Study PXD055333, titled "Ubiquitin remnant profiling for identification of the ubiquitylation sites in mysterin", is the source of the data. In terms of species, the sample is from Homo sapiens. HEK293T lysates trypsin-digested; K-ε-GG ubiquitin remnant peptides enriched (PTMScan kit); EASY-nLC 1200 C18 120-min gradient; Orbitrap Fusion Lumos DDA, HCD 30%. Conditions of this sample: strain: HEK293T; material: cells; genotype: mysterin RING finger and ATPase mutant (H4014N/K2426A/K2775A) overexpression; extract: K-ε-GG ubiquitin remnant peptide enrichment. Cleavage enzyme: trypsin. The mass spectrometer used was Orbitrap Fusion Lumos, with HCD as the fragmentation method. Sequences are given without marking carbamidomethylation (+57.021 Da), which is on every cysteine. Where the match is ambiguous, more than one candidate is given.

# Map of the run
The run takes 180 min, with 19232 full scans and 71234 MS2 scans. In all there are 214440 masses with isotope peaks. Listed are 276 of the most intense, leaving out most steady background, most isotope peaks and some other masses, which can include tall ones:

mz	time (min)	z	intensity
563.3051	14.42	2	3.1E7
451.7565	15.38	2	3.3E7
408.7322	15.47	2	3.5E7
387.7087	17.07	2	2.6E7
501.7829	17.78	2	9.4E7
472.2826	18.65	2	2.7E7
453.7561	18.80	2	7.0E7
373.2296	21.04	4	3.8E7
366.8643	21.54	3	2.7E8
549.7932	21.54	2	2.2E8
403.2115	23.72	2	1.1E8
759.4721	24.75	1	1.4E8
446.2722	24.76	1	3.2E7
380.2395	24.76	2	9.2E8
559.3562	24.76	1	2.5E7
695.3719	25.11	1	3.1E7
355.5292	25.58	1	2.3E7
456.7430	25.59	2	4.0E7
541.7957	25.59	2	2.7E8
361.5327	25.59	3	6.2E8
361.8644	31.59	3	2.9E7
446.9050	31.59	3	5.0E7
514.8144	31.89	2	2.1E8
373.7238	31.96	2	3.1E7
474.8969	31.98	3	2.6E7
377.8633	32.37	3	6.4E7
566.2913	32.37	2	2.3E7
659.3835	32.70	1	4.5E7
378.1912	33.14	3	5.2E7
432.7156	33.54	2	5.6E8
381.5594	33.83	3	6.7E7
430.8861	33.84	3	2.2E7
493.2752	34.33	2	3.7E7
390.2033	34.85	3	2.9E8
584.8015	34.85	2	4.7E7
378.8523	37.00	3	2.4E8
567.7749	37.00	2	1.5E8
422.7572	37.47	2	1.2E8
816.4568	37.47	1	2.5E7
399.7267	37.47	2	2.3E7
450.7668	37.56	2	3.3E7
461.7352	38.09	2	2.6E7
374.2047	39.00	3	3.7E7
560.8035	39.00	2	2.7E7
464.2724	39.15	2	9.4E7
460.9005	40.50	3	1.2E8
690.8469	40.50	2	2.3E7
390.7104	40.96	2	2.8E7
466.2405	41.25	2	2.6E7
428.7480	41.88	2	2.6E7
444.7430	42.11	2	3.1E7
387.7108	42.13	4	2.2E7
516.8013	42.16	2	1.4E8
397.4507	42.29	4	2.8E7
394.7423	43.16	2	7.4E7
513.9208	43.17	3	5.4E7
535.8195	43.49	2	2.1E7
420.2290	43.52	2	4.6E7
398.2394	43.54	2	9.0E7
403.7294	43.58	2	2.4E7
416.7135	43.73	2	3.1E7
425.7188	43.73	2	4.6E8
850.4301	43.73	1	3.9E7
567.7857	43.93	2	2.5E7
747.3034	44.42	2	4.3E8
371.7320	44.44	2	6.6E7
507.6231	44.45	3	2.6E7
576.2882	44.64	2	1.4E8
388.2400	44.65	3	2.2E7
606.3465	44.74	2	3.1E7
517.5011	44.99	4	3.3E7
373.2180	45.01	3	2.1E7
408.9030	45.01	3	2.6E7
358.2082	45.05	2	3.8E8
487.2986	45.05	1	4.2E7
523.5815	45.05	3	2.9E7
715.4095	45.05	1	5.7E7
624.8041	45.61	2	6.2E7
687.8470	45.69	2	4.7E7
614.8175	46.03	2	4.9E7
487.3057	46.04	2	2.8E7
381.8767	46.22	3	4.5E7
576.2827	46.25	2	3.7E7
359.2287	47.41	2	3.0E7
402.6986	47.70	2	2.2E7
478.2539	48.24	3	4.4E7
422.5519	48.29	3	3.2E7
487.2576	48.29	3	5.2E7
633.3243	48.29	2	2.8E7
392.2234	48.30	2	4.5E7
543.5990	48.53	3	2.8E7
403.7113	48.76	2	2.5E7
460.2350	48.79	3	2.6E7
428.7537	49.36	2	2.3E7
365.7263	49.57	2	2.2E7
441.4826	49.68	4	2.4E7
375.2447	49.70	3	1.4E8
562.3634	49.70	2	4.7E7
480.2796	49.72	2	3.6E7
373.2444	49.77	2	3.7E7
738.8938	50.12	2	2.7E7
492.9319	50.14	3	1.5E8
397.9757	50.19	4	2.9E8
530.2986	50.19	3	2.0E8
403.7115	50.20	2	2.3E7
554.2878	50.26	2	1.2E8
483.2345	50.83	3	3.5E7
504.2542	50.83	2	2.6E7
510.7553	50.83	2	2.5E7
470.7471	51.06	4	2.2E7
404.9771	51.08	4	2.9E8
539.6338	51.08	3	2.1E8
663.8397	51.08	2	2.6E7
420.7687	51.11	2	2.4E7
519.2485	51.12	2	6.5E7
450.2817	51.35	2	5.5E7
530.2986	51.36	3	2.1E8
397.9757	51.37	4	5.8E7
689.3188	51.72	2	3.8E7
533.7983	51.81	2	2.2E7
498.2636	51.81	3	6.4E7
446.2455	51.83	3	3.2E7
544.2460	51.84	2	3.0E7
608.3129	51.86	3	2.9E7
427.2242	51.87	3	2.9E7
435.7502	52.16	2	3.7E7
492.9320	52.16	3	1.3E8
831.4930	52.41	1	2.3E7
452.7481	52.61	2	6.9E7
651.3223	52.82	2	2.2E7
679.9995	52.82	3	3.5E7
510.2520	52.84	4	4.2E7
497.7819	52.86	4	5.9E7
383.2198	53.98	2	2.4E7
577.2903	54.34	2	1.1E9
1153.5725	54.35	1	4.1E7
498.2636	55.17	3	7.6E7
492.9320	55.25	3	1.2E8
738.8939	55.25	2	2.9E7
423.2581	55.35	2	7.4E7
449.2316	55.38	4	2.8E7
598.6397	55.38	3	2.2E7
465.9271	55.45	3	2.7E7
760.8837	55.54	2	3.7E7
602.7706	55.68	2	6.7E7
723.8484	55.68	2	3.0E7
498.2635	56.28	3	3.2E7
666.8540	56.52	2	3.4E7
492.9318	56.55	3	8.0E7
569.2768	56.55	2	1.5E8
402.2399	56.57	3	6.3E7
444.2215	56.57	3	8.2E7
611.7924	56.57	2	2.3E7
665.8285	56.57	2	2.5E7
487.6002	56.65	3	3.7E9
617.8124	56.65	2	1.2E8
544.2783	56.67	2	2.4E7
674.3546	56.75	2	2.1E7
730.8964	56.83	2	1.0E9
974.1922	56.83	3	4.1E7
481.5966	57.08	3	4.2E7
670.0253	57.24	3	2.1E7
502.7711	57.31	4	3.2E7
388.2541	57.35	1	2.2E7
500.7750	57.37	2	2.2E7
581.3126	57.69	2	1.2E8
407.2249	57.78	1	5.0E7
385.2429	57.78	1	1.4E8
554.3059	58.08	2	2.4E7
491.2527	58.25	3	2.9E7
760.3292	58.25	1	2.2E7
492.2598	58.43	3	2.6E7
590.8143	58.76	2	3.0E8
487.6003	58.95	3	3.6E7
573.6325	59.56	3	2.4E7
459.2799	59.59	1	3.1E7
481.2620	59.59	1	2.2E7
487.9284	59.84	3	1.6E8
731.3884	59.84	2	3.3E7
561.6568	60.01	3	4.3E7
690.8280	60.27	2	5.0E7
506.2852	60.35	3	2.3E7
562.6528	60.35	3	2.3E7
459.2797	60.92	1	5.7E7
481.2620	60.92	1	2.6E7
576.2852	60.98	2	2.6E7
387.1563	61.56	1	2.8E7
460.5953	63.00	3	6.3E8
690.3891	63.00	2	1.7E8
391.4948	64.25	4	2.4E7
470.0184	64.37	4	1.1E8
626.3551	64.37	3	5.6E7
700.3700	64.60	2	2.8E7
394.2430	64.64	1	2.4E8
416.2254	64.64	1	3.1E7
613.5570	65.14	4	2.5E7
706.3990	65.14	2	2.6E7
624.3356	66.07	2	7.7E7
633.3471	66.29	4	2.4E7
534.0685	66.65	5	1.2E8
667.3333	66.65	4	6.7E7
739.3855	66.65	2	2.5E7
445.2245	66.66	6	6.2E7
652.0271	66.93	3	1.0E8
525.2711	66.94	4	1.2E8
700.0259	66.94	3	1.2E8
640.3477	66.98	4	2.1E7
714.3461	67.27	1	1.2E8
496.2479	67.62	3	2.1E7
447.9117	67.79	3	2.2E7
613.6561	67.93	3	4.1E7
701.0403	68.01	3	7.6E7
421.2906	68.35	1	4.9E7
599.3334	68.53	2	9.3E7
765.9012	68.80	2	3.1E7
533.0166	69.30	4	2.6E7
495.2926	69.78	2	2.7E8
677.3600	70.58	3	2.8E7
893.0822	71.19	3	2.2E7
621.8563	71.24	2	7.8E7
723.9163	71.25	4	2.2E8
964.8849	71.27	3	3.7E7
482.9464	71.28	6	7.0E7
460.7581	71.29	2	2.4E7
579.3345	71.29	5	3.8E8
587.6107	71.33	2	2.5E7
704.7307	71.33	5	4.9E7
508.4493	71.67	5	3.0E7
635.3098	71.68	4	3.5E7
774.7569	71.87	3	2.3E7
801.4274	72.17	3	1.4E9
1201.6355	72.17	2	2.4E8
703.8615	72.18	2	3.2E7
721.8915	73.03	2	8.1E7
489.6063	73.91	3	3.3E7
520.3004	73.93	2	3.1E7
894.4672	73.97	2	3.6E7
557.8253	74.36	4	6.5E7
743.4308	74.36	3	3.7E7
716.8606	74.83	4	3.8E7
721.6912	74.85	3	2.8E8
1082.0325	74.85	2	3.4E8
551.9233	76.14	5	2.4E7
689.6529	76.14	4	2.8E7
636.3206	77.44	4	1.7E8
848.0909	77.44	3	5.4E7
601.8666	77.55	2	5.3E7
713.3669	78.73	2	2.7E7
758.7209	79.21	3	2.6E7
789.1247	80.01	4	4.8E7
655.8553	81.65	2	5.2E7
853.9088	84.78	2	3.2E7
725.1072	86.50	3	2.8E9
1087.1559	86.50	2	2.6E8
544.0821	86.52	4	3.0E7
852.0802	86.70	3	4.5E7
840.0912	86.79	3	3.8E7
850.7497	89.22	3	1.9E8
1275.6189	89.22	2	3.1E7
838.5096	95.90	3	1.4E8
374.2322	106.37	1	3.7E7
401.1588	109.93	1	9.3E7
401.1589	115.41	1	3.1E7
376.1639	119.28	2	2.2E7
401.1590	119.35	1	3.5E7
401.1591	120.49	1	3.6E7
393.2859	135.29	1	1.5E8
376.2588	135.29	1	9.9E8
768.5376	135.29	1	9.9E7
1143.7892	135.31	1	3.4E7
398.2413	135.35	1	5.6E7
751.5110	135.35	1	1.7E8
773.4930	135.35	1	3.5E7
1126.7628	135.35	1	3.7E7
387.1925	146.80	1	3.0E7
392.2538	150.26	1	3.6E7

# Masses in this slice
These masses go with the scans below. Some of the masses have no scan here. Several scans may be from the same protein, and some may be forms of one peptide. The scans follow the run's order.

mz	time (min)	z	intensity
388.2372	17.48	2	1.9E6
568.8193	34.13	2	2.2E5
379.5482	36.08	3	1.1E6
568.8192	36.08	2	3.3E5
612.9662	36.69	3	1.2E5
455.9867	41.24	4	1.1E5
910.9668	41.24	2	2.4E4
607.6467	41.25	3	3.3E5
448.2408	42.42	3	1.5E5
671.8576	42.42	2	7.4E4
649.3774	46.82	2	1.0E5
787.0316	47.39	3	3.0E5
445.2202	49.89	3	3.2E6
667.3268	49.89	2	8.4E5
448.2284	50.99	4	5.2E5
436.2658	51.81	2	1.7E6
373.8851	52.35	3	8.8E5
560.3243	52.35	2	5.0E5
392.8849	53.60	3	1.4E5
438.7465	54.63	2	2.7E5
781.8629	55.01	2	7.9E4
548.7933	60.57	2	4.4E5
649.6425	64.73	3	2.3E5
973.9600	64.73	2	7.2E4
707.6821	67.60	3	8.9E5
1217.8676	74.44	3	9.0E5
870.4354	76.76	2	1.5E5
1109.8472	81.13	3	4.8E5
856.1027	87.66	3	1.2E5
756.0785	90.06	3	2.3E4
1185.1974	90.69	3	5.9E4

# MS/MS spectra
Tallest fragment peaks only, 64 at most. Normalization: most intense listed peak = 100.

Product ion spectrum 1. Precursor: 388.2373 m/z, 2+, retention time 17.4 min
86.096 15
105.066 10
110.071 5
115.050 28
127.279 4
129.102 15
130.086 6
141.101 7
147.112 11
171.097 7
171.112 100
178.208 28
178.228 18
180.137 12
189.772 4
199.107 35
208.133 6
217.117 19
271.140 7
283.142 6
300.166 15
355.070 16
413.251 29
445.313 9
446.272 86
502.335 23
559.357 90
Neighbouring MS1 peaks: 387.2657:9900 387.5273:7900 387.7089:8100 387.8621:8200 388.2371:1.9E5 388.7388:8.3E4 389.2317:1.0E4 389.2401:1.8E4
What each peak is: none
Possible identities: unassigned

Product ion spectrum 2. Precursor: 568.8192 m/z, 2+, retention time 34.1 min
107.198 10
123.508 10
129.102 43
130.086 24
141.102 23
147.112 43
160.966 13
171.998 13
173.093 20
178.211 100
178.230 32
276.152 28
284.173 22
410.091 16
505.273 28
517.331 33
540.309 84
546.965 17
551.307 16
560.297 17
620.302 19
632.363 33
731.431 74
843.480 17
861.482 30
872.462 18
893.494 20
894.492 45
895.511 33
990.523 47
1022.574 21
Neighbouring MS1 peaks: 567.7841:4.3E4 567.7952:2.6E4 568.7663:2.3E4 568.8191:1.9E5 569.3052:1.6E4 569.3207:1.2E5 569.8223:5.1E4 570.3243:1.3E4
What each peak is: y1+ +K (147.11) | y2+ +E (276.15) | y4+ +KL (517.33) | y5+ +D (632.36) | y6+ +V (731.43) | y7+ +Y (894.49) | b3+ +K[GG]YV (505.27) | b4+ +D (620.30) | b6+ +KL (861.48) | b7+ +E (990.52) | y1-H2O+ (129.10) | y1-NH3+ (130.09) | b6-H2O+ (843.48) | precursor-NH3++ (560.30)
Possible identities:
1. K[GG]YVDKLEK, 99%

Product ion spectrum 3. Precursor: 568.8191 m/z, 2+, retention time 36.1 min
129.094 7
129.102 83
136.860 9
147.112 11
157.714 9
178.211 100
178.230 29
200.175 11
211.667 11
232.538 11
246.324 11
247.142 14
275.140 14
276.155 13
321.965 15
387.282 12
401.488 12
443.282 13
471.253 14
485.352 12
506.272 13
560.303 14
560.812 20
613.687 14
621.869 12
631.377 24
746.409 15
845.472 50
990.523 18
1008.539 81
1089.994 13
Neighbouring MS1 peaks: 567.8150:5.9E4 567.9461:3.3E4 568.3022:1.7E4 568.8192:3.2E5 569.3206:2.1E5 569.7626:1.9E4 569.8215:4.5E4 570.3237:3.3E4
Same precursor as scan 2, but 2 min later. A modification may sit on another residue here, which would move the fragments between the two sites. Shared peaks include scan 2's b7+, y1+ and y2+.
What each peak is: y1+ +K (147.11) | y2+ +E (276.16) | y4+ +K[GG]L (631.38) | y5+ +D (746.41) | y6+ +V (845.47) | y7+ +Y (1008.54) | b7+ (990.52) | y1-H2O+ (129.10) | b2-NH3+ (275.14) | precursor-NH3++ (560.30) | int DK[GG]L (471.25)
Possible identities:
1. KYVDK[GG]LEK, 99%

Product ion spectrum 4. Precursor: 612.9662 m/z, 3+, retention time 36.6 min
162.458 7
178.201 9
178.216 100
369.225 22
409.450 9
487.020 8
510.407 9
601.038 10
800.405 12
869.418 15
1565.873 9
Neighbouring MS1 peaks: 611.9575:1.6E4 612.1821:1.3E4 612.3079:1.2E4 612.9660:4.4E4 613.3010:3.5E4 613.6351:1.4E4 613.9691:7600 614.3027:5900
What each peak is: y3+ +PPR (369.23) | y8+ (800.41) | b6+ (869.42)
Possible identities:
1. RPK[GG]EEDPATGTGDPPR, 60%
2. something else, 40%

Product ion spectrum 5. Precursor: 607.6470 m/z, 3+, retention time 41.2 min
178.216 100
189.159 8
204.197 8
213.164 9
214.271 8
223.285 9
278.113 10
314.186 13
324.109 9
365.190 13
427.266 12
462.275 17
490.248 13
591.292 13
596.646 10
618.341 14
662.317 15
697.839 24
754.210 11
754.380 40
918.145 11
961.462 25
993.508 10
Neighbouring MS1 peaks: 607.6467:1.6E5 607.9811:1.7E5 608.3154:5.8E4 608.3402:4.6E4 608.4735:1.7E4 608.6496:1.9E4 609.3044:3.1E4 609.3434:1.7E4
What each peak is: y5+ (618.34) | y8+ +DVE (961.46) | y10++ +GY (591.29) | y12++ +AA (662.32) | y13++ +A (697.84) | y14++ +L (754.38) | b2+ +K[GG]A (314.19) | b3+ +L (427.27) | y6-H2O++ (365.19)
Possible identities:
1. K[GG]ALAAAGYDVEKNNSR, 90%

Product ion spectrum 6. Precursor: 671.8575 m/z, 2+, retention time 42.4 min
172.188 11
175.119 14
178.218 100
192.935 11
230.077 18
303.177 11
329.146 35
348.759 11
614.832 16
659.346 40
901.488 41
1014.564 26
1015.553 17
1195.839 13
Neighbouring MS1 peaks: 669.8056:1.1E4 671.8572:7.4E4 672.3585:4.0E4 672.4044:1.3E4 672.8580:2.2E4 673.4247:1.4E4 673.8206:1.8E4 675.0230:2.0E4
What each peak is: y1+ +R (175.12) | y2+ +Q (303.18) | y5+ +QEV (659.35) | y6+ +K[GG] (901.49) | y7+ +L (1014.56) | y9++ +DV (614.83) | b2+ +ND (230.08) | b3+ +V (329.15)
Possible identities:
1. NDVLK[GG]QEVQR, 99%

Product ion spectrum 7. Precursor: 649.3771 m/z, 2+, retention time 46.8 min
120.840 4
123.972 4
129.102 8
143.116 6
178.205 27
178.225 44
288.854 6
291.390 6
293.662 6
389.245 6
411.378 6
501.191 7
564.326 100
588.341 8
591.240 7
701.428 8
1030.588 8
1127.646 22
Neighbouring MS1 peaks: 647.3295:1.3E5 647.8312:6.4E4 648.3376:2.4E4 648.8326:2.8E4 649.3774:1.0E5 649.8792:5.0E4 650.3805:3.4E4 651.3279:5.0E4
What each peak is: y5+ (588.34) | y6+ +L (701.43) | y8+ +SK[GG] (1030.59) | y9+ +P (1127.65) | y9++ (564.33) | y1-H2O+ (129.10) | a2+ (143.12)
Possible identities:
1. VAPSK[GG]LEALQK, 90%

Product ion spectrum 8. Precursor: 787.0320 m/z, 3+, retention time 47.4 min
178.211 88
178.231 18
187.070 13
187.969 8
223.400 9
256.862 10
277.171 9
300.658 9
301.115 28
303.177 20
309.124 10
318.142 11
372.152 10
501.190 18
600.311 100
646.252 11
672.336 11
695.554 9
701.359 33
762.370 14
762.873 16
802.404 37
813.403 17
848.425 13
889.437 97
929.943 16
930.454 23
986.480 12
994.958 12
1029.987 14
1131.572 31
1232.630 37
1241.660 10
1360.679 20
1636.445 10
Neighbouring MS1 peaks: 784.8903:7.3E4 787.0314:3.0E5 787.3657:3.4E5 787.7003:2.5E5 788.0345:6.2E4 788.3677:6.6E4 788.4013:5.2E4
What each peak is: y2+ +QR (303.18) | y5+ +PAE (600.31) | y5++ (300.66) | y6+ +T (701.36) | y7+ +T (802.40) | y8+ +S (889.44) | y9+ +K[GG] (1131.57) | y10+ +T (1232.63) | y11+ +Q (1360.68) | y12++ +Y (762.37) | y14++ +AT (848.43) | y15++ +Y (929.94) | y17++ +AE (1029.99) | b2+ +AD (187.07) | b4+ +GG (301.12) | b5+ +A (372.15) | b6+ +E (501.19) | y11-NH3++ (672.34) | b7-H2O+ (646.25) | y12++ M+1 (762.87)
Possible identities:
1. ADGGAEYATYQTK[GG]STTPAEQR, 99%

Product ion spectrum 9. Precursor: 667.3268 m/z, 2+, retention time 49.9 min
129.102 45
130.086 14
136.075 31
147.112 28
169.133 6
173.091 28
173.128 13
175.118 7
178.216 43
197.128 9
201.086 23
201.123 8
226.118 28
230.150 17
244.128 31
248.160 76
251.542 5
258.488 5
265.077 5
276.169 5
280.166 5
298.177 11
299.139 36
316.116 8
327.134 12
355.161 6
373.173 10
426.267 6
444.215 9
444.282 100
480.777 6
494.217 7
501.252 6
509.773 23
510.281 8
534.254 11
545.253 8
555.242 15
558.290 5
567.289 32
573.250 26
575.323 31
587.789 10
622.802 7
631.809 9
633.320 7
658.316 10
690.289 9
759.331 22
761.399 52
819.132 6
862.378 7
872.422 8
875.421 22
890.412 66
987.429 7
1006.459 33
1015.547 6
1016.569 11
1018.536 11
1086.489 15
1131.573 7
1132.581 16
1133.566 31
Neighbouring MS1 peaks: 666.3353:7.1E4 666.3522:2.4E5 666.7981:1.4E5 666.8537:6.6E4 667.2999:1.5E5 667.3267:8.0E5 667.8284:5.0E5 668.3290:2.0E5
What each peak is: y1+ +K (147.11) | y2+ +T (248.16) | y4+ +PV (444.28) | y5+ +M (575.32) | y6+ +W (761.40) | y8+ +KE (1018.54) | y8++ (509.77) | y9+ +D (1133.57) | y9++ (567.29) | y10++ +E (631.81) | b2+ +AE (201.09) | b3+ +D (316.12) | b4+ +K (444.22) | b5+ +E (573.25) | b6+ +W (759.33) | b8+ +MP (987.43) | b8++ (494.22) | b9+ +V (1086.49) | y1-H2O+ (129.10) | y1-NH3+ (130.09) | y2-H2O+ (230.15) | y4-H2O+ (426.27) | y5-NH3+ (558.29) | y7-H2O+ (872.42) | y8-NH3++ (501.25) | y10-H2O++ (622.80) | b5-H2O+ (555.24) | a2+ (173.09) | a5+ (545.25) | precursor-H2O++ (658.32) | int PV-CO (169.13) | int VT-CO (173.13) | int PV (197.13) | int VT (201.12) | int DK (244.13) | int PVT-H2O (280.17) | int PVT (298.18) | int EDK-H2O (355.16) | int EDK (373.17)
Possible identities:
1. AEDKEWMPVTK, 99%

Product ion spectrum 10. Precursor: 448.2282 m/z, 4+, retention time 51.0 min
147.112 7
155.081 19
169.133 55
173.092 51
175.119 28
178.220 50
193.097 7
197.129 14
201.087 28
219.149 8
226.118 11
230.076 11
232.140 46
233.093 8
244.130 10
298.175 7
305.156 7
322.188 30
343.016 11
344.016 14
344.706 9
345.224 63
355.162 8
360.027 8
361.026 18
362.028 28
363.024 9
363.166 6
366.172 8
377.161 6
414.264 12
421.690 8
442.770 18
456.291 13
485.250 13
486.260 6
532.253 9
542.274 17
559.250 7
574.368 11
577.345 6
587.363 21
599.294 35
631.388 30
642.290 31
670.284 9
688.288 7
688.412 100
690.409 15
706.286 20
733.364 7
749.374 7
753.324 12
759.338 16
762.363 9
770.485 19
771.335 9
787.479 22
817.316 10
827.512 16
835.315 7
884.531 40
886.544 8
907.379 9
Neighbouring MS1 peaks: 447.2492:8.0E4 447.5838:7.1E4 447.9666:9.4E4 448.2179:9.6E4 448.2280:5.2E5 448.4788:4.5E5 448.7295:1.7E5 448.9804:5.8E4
What each peak is: y1+ +R (175.12) | y2+ +G (232.14) | y3+ +L (345.22) | y4+ +K[GG] (587.36) | y5+ +T (688.41) | y5++ (344.71) | y6+ +V (787.48) | y7+ +P (884.53) | y7++ (442.77) | b2+ +AE (201.09) | b6+ (759.34) | a2+ (173.09) | int PVT (298.18) | int DKEW (559.25)
Possible identities:
1. AEDKEWM[Oxidation]PVTK[GG]LGR, 99%

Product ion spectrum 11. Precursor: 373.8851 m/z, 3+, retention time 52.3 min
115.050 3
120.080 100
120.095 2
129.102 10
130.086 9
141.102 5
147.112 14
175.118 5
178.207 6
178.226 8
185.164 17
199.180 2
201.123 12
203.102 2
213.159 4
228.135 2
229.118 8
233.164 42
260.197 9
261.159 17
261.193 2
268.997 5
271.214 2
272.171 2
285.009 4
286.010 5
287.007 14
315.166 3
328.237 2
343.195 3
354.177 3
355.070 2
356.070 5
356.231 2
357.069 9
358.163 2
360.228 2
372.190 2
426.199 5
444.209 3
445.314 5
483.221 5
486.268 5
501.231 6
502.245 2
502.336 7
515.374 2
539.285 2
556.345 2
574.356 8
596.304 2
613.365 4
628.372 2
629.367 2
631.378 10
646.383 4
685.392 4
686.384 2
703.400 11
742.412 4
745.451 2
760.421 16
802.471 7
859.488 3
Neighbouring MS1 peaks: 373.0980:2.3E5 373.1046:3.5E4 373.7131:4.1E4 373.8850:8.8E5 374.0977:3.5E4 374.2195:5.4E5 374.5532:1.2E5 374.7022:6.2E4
What each peak is: y1+ +K (147.11) | y2+ +I (260.20) | y3+ +K[GG] (502.34) | y4+ +E (631.38) | y5+ +E (760.42) | y6+ +V (859.49) | b2+ +FL (261.16) | b3+ +V (360.23) | y1-H2O+ (129.10) | y1-NH3+ (130.09) | y4-H2O+ (613.37) | y5-H2O+ (742.41) | a2+ (233.16) | int LV-CO (185.16) | int VE-CO (201.12) | int LV (213.16) | int VE (229.12) | int K[GG]I-CO (328.24) | int EK[GG]-H2O (354.18) | int K[GG]I (356.23) | int VEE (358.16) | int EK[GG] (372.19) | int EEK[GG]-H2O (483.22) | int EEK[GG] (501.23) | imm F (120.08)
Possible identities:
1. FLVEEK[GG]IK, 99%

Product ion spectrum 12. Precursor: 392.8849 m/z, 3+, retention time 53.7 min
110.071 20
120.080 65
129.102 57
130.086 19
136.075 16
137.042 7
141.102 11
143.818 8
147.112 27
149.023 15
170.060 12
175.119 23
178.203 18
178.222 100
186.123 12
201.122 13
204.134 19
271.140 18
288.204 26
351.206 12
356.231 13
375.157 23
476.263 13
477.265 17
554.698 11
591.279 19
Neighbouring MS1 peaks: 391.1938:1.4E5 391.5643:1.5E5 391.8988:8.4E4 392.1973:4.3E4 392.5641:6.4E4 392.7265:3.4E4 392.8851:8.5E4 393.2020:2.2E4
What each peak is: none
Possible identities: not identified

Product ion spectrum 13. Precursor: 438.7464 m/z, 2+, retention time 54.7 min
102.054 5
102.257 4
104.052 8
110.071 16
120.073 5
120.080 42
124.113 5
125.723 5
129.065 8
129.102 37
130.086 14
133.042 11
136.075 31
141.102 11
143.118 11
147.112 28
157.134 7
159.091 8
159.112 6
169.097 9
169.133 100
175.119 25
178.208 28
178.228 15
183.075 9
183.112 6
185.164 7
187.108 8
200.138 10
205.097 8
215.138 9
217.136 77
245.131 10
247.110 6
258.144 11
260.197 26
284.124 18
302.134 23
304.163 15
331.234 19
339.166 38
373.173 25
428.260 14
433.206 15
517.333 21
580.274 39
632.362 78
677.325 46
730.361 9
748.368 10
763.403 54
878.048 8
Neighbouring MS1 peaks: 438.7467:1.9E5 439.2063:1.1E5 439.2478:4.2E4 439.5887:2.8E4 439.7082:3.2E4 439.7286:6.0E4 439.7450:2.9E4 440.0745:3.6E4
What each peak is: y1+ +K (147.11) | y2+ +L (260.20) | y3+ +A (331.23) | y5+ +SV (517.33) | y6+ +D (632.36) | y7+ +M (763.40) | b2+ +LM (245.13) | y1-H2O+ (129.10) | y1-NH3+ (130.09) | a2+ (217.14) | int SVA (258.14) | int DSV-H2O (284.12) | int DSV (302.13) | int DSVA (373.17) | imm M (104.05)
Possible identities:
1. LMDSVALK, 95%

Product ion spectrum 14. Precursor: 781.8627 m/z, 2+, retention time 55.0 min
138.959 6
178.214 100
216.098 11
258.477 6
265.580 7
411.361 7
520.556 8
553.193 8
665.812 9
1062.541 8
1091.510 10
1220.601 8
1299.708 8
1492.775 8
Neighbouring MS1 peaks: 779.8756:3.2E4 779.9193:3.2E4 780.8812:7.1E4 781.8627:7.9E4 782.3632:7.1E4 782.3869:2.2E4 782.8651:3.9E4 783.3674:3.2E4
What each peak is: y9+ (1091.51) | b2+ +SQ (216.10) | y11-NH3++ (665.81)
Possible identities:
1. SQQQDDIEELETK, 60%
2. something else, 40%

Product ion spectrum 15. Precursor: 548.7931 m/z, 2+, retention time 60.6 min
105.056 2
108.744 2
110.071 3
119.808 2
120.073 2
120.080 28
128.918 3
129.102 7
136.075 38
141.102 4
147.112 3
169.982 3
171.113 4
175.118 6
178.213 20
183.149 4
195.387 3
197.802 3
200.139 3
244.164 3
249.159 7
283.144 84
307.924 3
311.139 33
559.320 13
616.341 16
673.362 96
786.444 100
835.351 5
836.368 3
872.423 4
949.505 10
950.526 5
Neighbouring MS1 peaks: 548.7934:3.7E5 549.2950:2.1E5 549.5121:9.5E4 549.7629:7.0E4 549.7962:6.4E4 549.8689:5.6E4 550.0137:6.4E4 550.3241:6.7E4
What each peak is: none
Possible identities: no confident match

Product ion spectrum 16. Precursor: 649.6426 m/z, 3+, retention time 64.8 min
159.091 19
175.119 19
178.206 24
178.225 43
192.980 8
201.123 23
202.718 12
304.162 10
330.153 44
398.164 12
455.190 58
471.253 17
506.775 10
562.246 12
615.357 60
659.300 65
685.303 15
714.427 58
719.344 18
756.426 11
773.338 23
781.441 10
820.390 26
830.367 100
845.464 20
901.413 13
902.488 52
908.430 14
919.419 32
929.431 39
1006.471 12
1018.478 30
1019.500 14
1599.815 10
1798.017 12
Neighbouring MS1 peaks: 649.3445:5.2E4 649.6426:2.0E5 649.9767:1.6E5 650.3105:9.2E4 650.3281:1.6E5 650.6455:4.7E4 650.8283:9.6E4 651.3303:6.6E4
What each peak is: y1+ +R (175.12) | y2+ +E (304.16) | y4+ +EE (562.25) | y5+ +P (659.30) | y5++ (330.15) | y6+ +N (773.34) | y7+ +G (830.37) | y8+ +V (929.43) | b3+ +DLK[GG] (471.25) | b7+ (919.42) | b8+ +V (1018.48) | b7-H2O+ (901.41) | a2+ (201.12) | int GNPE (398.16)
Possible identities:
1. DLK[GG]TMTDVVGNPEEER, 99%

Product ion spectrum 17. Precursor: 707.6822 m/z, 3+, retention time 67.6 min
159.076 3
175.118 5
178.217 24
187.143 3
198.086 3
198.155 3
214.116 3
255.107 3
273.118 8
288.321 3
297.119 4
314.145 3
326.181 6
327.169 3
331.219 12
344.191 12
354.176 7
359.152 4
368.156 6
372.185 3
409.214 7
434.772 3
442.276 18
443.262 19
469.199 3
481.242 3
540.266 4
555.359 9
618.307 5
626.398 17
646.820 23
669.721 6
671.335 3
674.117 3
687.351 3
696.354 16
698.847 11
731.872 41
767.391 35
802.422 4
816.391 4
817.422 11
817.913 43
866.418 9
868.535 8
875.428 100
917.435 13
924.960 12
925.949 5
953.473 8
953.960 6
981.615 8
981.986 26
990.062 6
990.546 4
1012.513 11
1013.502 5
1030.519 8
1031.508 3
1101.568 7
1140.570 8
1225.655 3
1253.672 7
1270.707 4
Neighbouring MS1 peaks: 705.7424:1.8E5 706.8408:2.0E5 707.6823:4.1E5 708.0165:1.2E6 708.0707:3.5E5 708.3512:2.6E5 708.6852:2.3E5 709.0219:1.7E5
What each peak is: none
Possible identities: unassigned

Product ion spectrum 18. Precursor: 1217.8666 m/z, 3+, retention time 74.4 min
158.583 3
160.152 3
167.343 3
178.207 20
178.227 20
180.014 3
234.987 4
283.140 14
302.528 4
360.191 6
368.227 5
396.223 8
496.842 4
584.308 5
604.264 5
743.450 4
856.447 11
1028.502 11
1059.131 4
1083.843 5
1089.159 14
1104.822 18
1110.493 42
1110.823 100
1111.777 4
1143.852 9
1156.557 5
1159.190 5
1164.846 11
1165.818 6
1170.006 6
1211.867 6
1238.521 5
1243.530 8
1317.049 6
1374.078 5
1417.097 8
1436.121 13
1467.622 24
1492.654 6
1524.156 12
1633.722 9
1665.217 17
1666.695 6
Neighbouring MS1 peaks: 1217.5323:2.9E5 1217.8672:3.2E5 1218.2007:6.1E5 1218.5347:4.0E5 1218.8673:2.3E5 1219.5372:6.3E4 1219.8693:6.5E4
What each peak is: none
Possible identities: none found

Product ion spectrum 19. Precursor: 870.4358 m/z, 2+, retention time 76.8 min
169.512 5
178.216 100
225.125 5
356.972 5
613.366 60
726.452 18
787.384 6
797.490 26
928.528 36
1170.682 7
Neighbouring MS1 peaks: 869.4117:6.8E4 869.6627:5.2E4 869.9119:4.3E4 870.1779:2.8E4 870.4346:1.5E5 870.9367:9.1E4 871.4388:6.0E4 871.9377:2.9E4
What each peak is: y5+ (613.37) | y6+ +L (726.45) | y7+ +A (797.49) | y8+ +M (928.53) | y9+ +K[GG] (1170.68)
Possible identities:
1. [Gln->pyro-Glu]-QAEEEK[GG]MALPELVR, 90%

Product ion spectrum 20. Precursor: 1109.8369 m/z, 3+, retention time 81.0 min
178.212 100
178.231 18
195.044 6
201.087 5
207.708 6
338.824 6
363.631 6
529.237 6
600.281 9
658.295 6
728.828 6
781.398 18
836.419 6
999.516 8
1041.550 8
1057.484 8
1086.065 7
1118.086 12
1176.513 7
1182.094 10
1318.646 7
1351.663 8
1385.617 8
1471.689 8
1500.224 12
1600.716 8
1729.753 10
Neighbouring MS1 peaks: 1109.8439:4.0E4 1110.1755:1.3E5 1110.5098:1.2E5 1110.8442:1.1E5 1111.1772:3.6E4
What each peak is: y6+ (781.40) | y8+ +FL (1041.55) | y12+ (1471.69) | y13+ +E (1600.72) | y14+ +E (1729.75) | b9+ (1057.48) | b9++ (529.24) | b11++ +AA (600.28) | b13+ +DA (1385.62) | b14++ +A (728.83)
Possible identities:
1. LREEEVDADAADAAAAEEEDGEFLGMK[GG]GFK, 90%

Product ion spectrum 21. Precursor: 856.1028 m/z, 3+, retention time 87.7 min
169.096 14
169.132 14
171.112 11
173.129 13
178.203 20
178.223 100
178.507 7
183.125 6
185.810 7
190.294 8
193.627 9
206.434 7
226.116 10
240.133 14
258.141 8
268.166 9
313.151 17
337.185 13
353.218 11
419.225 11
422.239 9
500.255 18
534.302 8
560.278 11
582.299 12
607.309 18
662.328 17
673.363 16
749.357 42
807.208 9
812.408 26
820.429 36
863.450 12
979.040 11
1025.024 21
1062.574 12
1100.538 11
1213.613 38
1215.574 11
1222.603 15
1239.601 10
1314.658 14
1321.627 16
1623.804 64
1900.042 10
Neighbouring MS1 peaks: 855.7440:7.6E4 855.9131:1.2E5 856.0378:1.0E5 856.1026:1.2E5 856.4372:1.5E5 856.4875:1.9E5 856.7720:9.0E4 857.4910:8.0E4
What each peak is: y4+ (560.28) | y5+ +L (673.36) | y5++ (337.19) | y6+ +F (820.43) | y7+ +K[GG] (1062.57) | y12+ (1623.80) | y12++ (812.41) | y16++ (1025.02) | b2+ +AP (169.10) | b3+ +V (268.17) | b5-H2O+ (500.26) | b12-NH3+ (1239.60) | int PNT (313.15)
Possible identities:
1. APVSYPNTLPESFTK[GG]FLQEQR, 90%

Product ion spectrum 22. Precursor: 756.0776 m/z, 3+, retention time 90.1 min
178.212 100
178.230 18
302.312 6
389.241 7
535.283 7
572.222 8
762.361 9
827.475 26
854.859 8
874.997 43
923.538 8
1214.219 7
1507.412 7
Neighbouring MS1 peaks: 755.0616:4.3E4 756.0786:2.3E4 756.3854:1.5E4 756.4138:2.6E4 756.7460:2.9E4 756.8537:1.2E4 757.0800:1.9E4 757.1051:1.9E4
What each peak is: y7+ (827.48) | b15++ (875.00)
Possible identities:
1. VWTMPPMAVALK[GG]PVLQQSR, 60%
2. something else, 40%

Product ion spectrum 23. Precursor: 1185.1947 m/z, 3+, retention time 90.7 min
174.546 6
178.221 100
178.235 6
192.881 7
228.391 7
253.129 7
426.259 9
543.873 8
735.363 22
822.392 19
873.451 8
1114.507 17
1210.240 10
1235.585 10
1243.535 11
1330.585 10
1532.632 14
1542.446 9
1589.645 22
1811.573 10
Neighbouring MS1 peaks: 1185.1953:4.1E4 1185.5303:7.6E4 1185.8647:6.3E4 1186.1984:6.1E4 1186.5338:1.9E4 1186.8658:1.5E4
What each peak is: y7+ (735.36) | y8+ +S (822.39) | y10+ +YE (1114.51) | y11+ +E (1243.54) | y12+ +S (1330.59) | y14+ +SD (1532.63) | y15+ +G (1589.65)
Possible identities:
1. EK[GG]PSFIDLETFNAGSDVGSDSEYESPFMGGAR, 60%
2. something else, 40%

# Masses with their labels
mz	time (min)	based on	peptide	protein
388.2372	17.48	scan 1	not assigned	-
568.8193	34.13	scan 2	K[GG]YVDKLEK	USP5
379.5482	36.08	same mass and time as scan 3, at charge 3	KYVDK[GG]LEK	USP5
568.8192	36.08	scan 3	KYVDK[GG]LEK	USP5
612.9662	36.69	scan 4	RPK[GG]EEDPATGTGDPPR (uncertain)	USP5, if the peptide is right
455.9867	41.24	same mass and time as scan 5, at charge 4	K[GG]ALAAAGYDVEKNNSR	H1-4 (or a close relative)
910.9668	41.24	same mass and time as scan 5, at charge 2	K[GG]ALAAAGYDVEKNNSR	H1-4 (or a close relative)
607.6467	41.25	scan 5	K[GG]ALAAAGYDVEKNNSR	H1-4 (or a close relative)
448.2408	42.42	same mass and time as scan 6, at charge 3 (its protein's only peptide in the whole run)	NDVLK[GG]QEVQR	SHPK (rests on one peptide)
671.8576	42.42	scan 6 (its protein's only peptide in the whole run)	NDVLK[GG]QEVQR	SHPK (rests on one peptide)
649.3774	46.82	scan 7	VAPSK[GG]LEALQK	NELFB
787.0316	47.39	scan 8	ADGGAEYATYQTK[GG]STTPAEQR	CD46 (or a close relative)
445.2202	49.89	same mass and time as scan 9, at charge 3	AEDKEWMPVTK	RPS2
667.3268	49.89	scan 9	AEDKEWMPVTK	RPS2
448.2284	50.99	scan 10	AEDKEWM[Oxidation]PVTK[GG]LGR	RPS2
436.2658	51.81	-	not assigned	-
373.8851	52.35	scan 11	FLVEEK[GG]IK	USP5
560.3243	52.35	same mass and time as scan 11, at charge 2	FLVEEK[GG]IK	USP5
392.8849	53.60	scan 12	not assigned	-
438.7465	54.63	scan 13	LMDSVALK	CZIB
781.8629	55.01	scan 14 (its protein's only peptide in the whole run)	SQQQDDIEELETK (uncertain)	WNK1, if the peptide is right (rests on one peptide)
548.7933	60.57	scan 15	not assigned	-
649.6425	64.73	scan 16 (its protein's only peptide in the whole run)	DLK[GG]TMTDVVGNPEEER	SMARCD1 (rests on one peptide)
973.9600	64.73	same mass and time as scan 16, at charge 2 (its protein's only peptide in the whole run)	DLK[GG]TMTDVVGNPEEER	SMARCD1 (rests on one peptide)
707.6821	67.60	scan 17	not assigned	-
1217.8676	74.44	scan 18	not assigned	-
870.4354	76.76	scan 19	[Gln->pyro-Glu]-QAEEEK[GG]MALPELVR	USP5
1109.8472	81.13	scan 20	LREEEVDADAADAAAAEEEDGEFLGMK[GG]GFK	YIPF3
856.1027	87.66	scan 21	APVSYPNTLPESFTK[GG]FLQEQR	NELFB
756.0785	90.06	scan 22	VWTMPPMAVALK[GG]PVLQQSR (uncertain)	CNTROB, if the peptide is right
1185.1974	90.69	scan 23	EK[GG]PSFIDLETFNAGSDVGSDSEYESPFMGGAR (uncertain)	SLC39A3, if the peptide is right

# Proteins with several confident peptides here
- Scans 2, 3, 11 and 19: 3 peptides of Ubiquitin carboxyl-terminal hydrolase 5 (USP5, P45974). These scans cover residues 353-360, 463-470 and 511-524 of its 858 residues. Scan 4 may belong here too.
- Scans 7 and 21: 2 peptides of Negative elongation factor B (NELFB, Q8WX92). These scans cover residues 399-419 and 515-525 of its 580 residues.
- Scans 9 and 10: 2 peptides of Small ribosomal subunit protein uS5 (RPS2, P15880). These scans cover residues 55-68 of its 293 residues.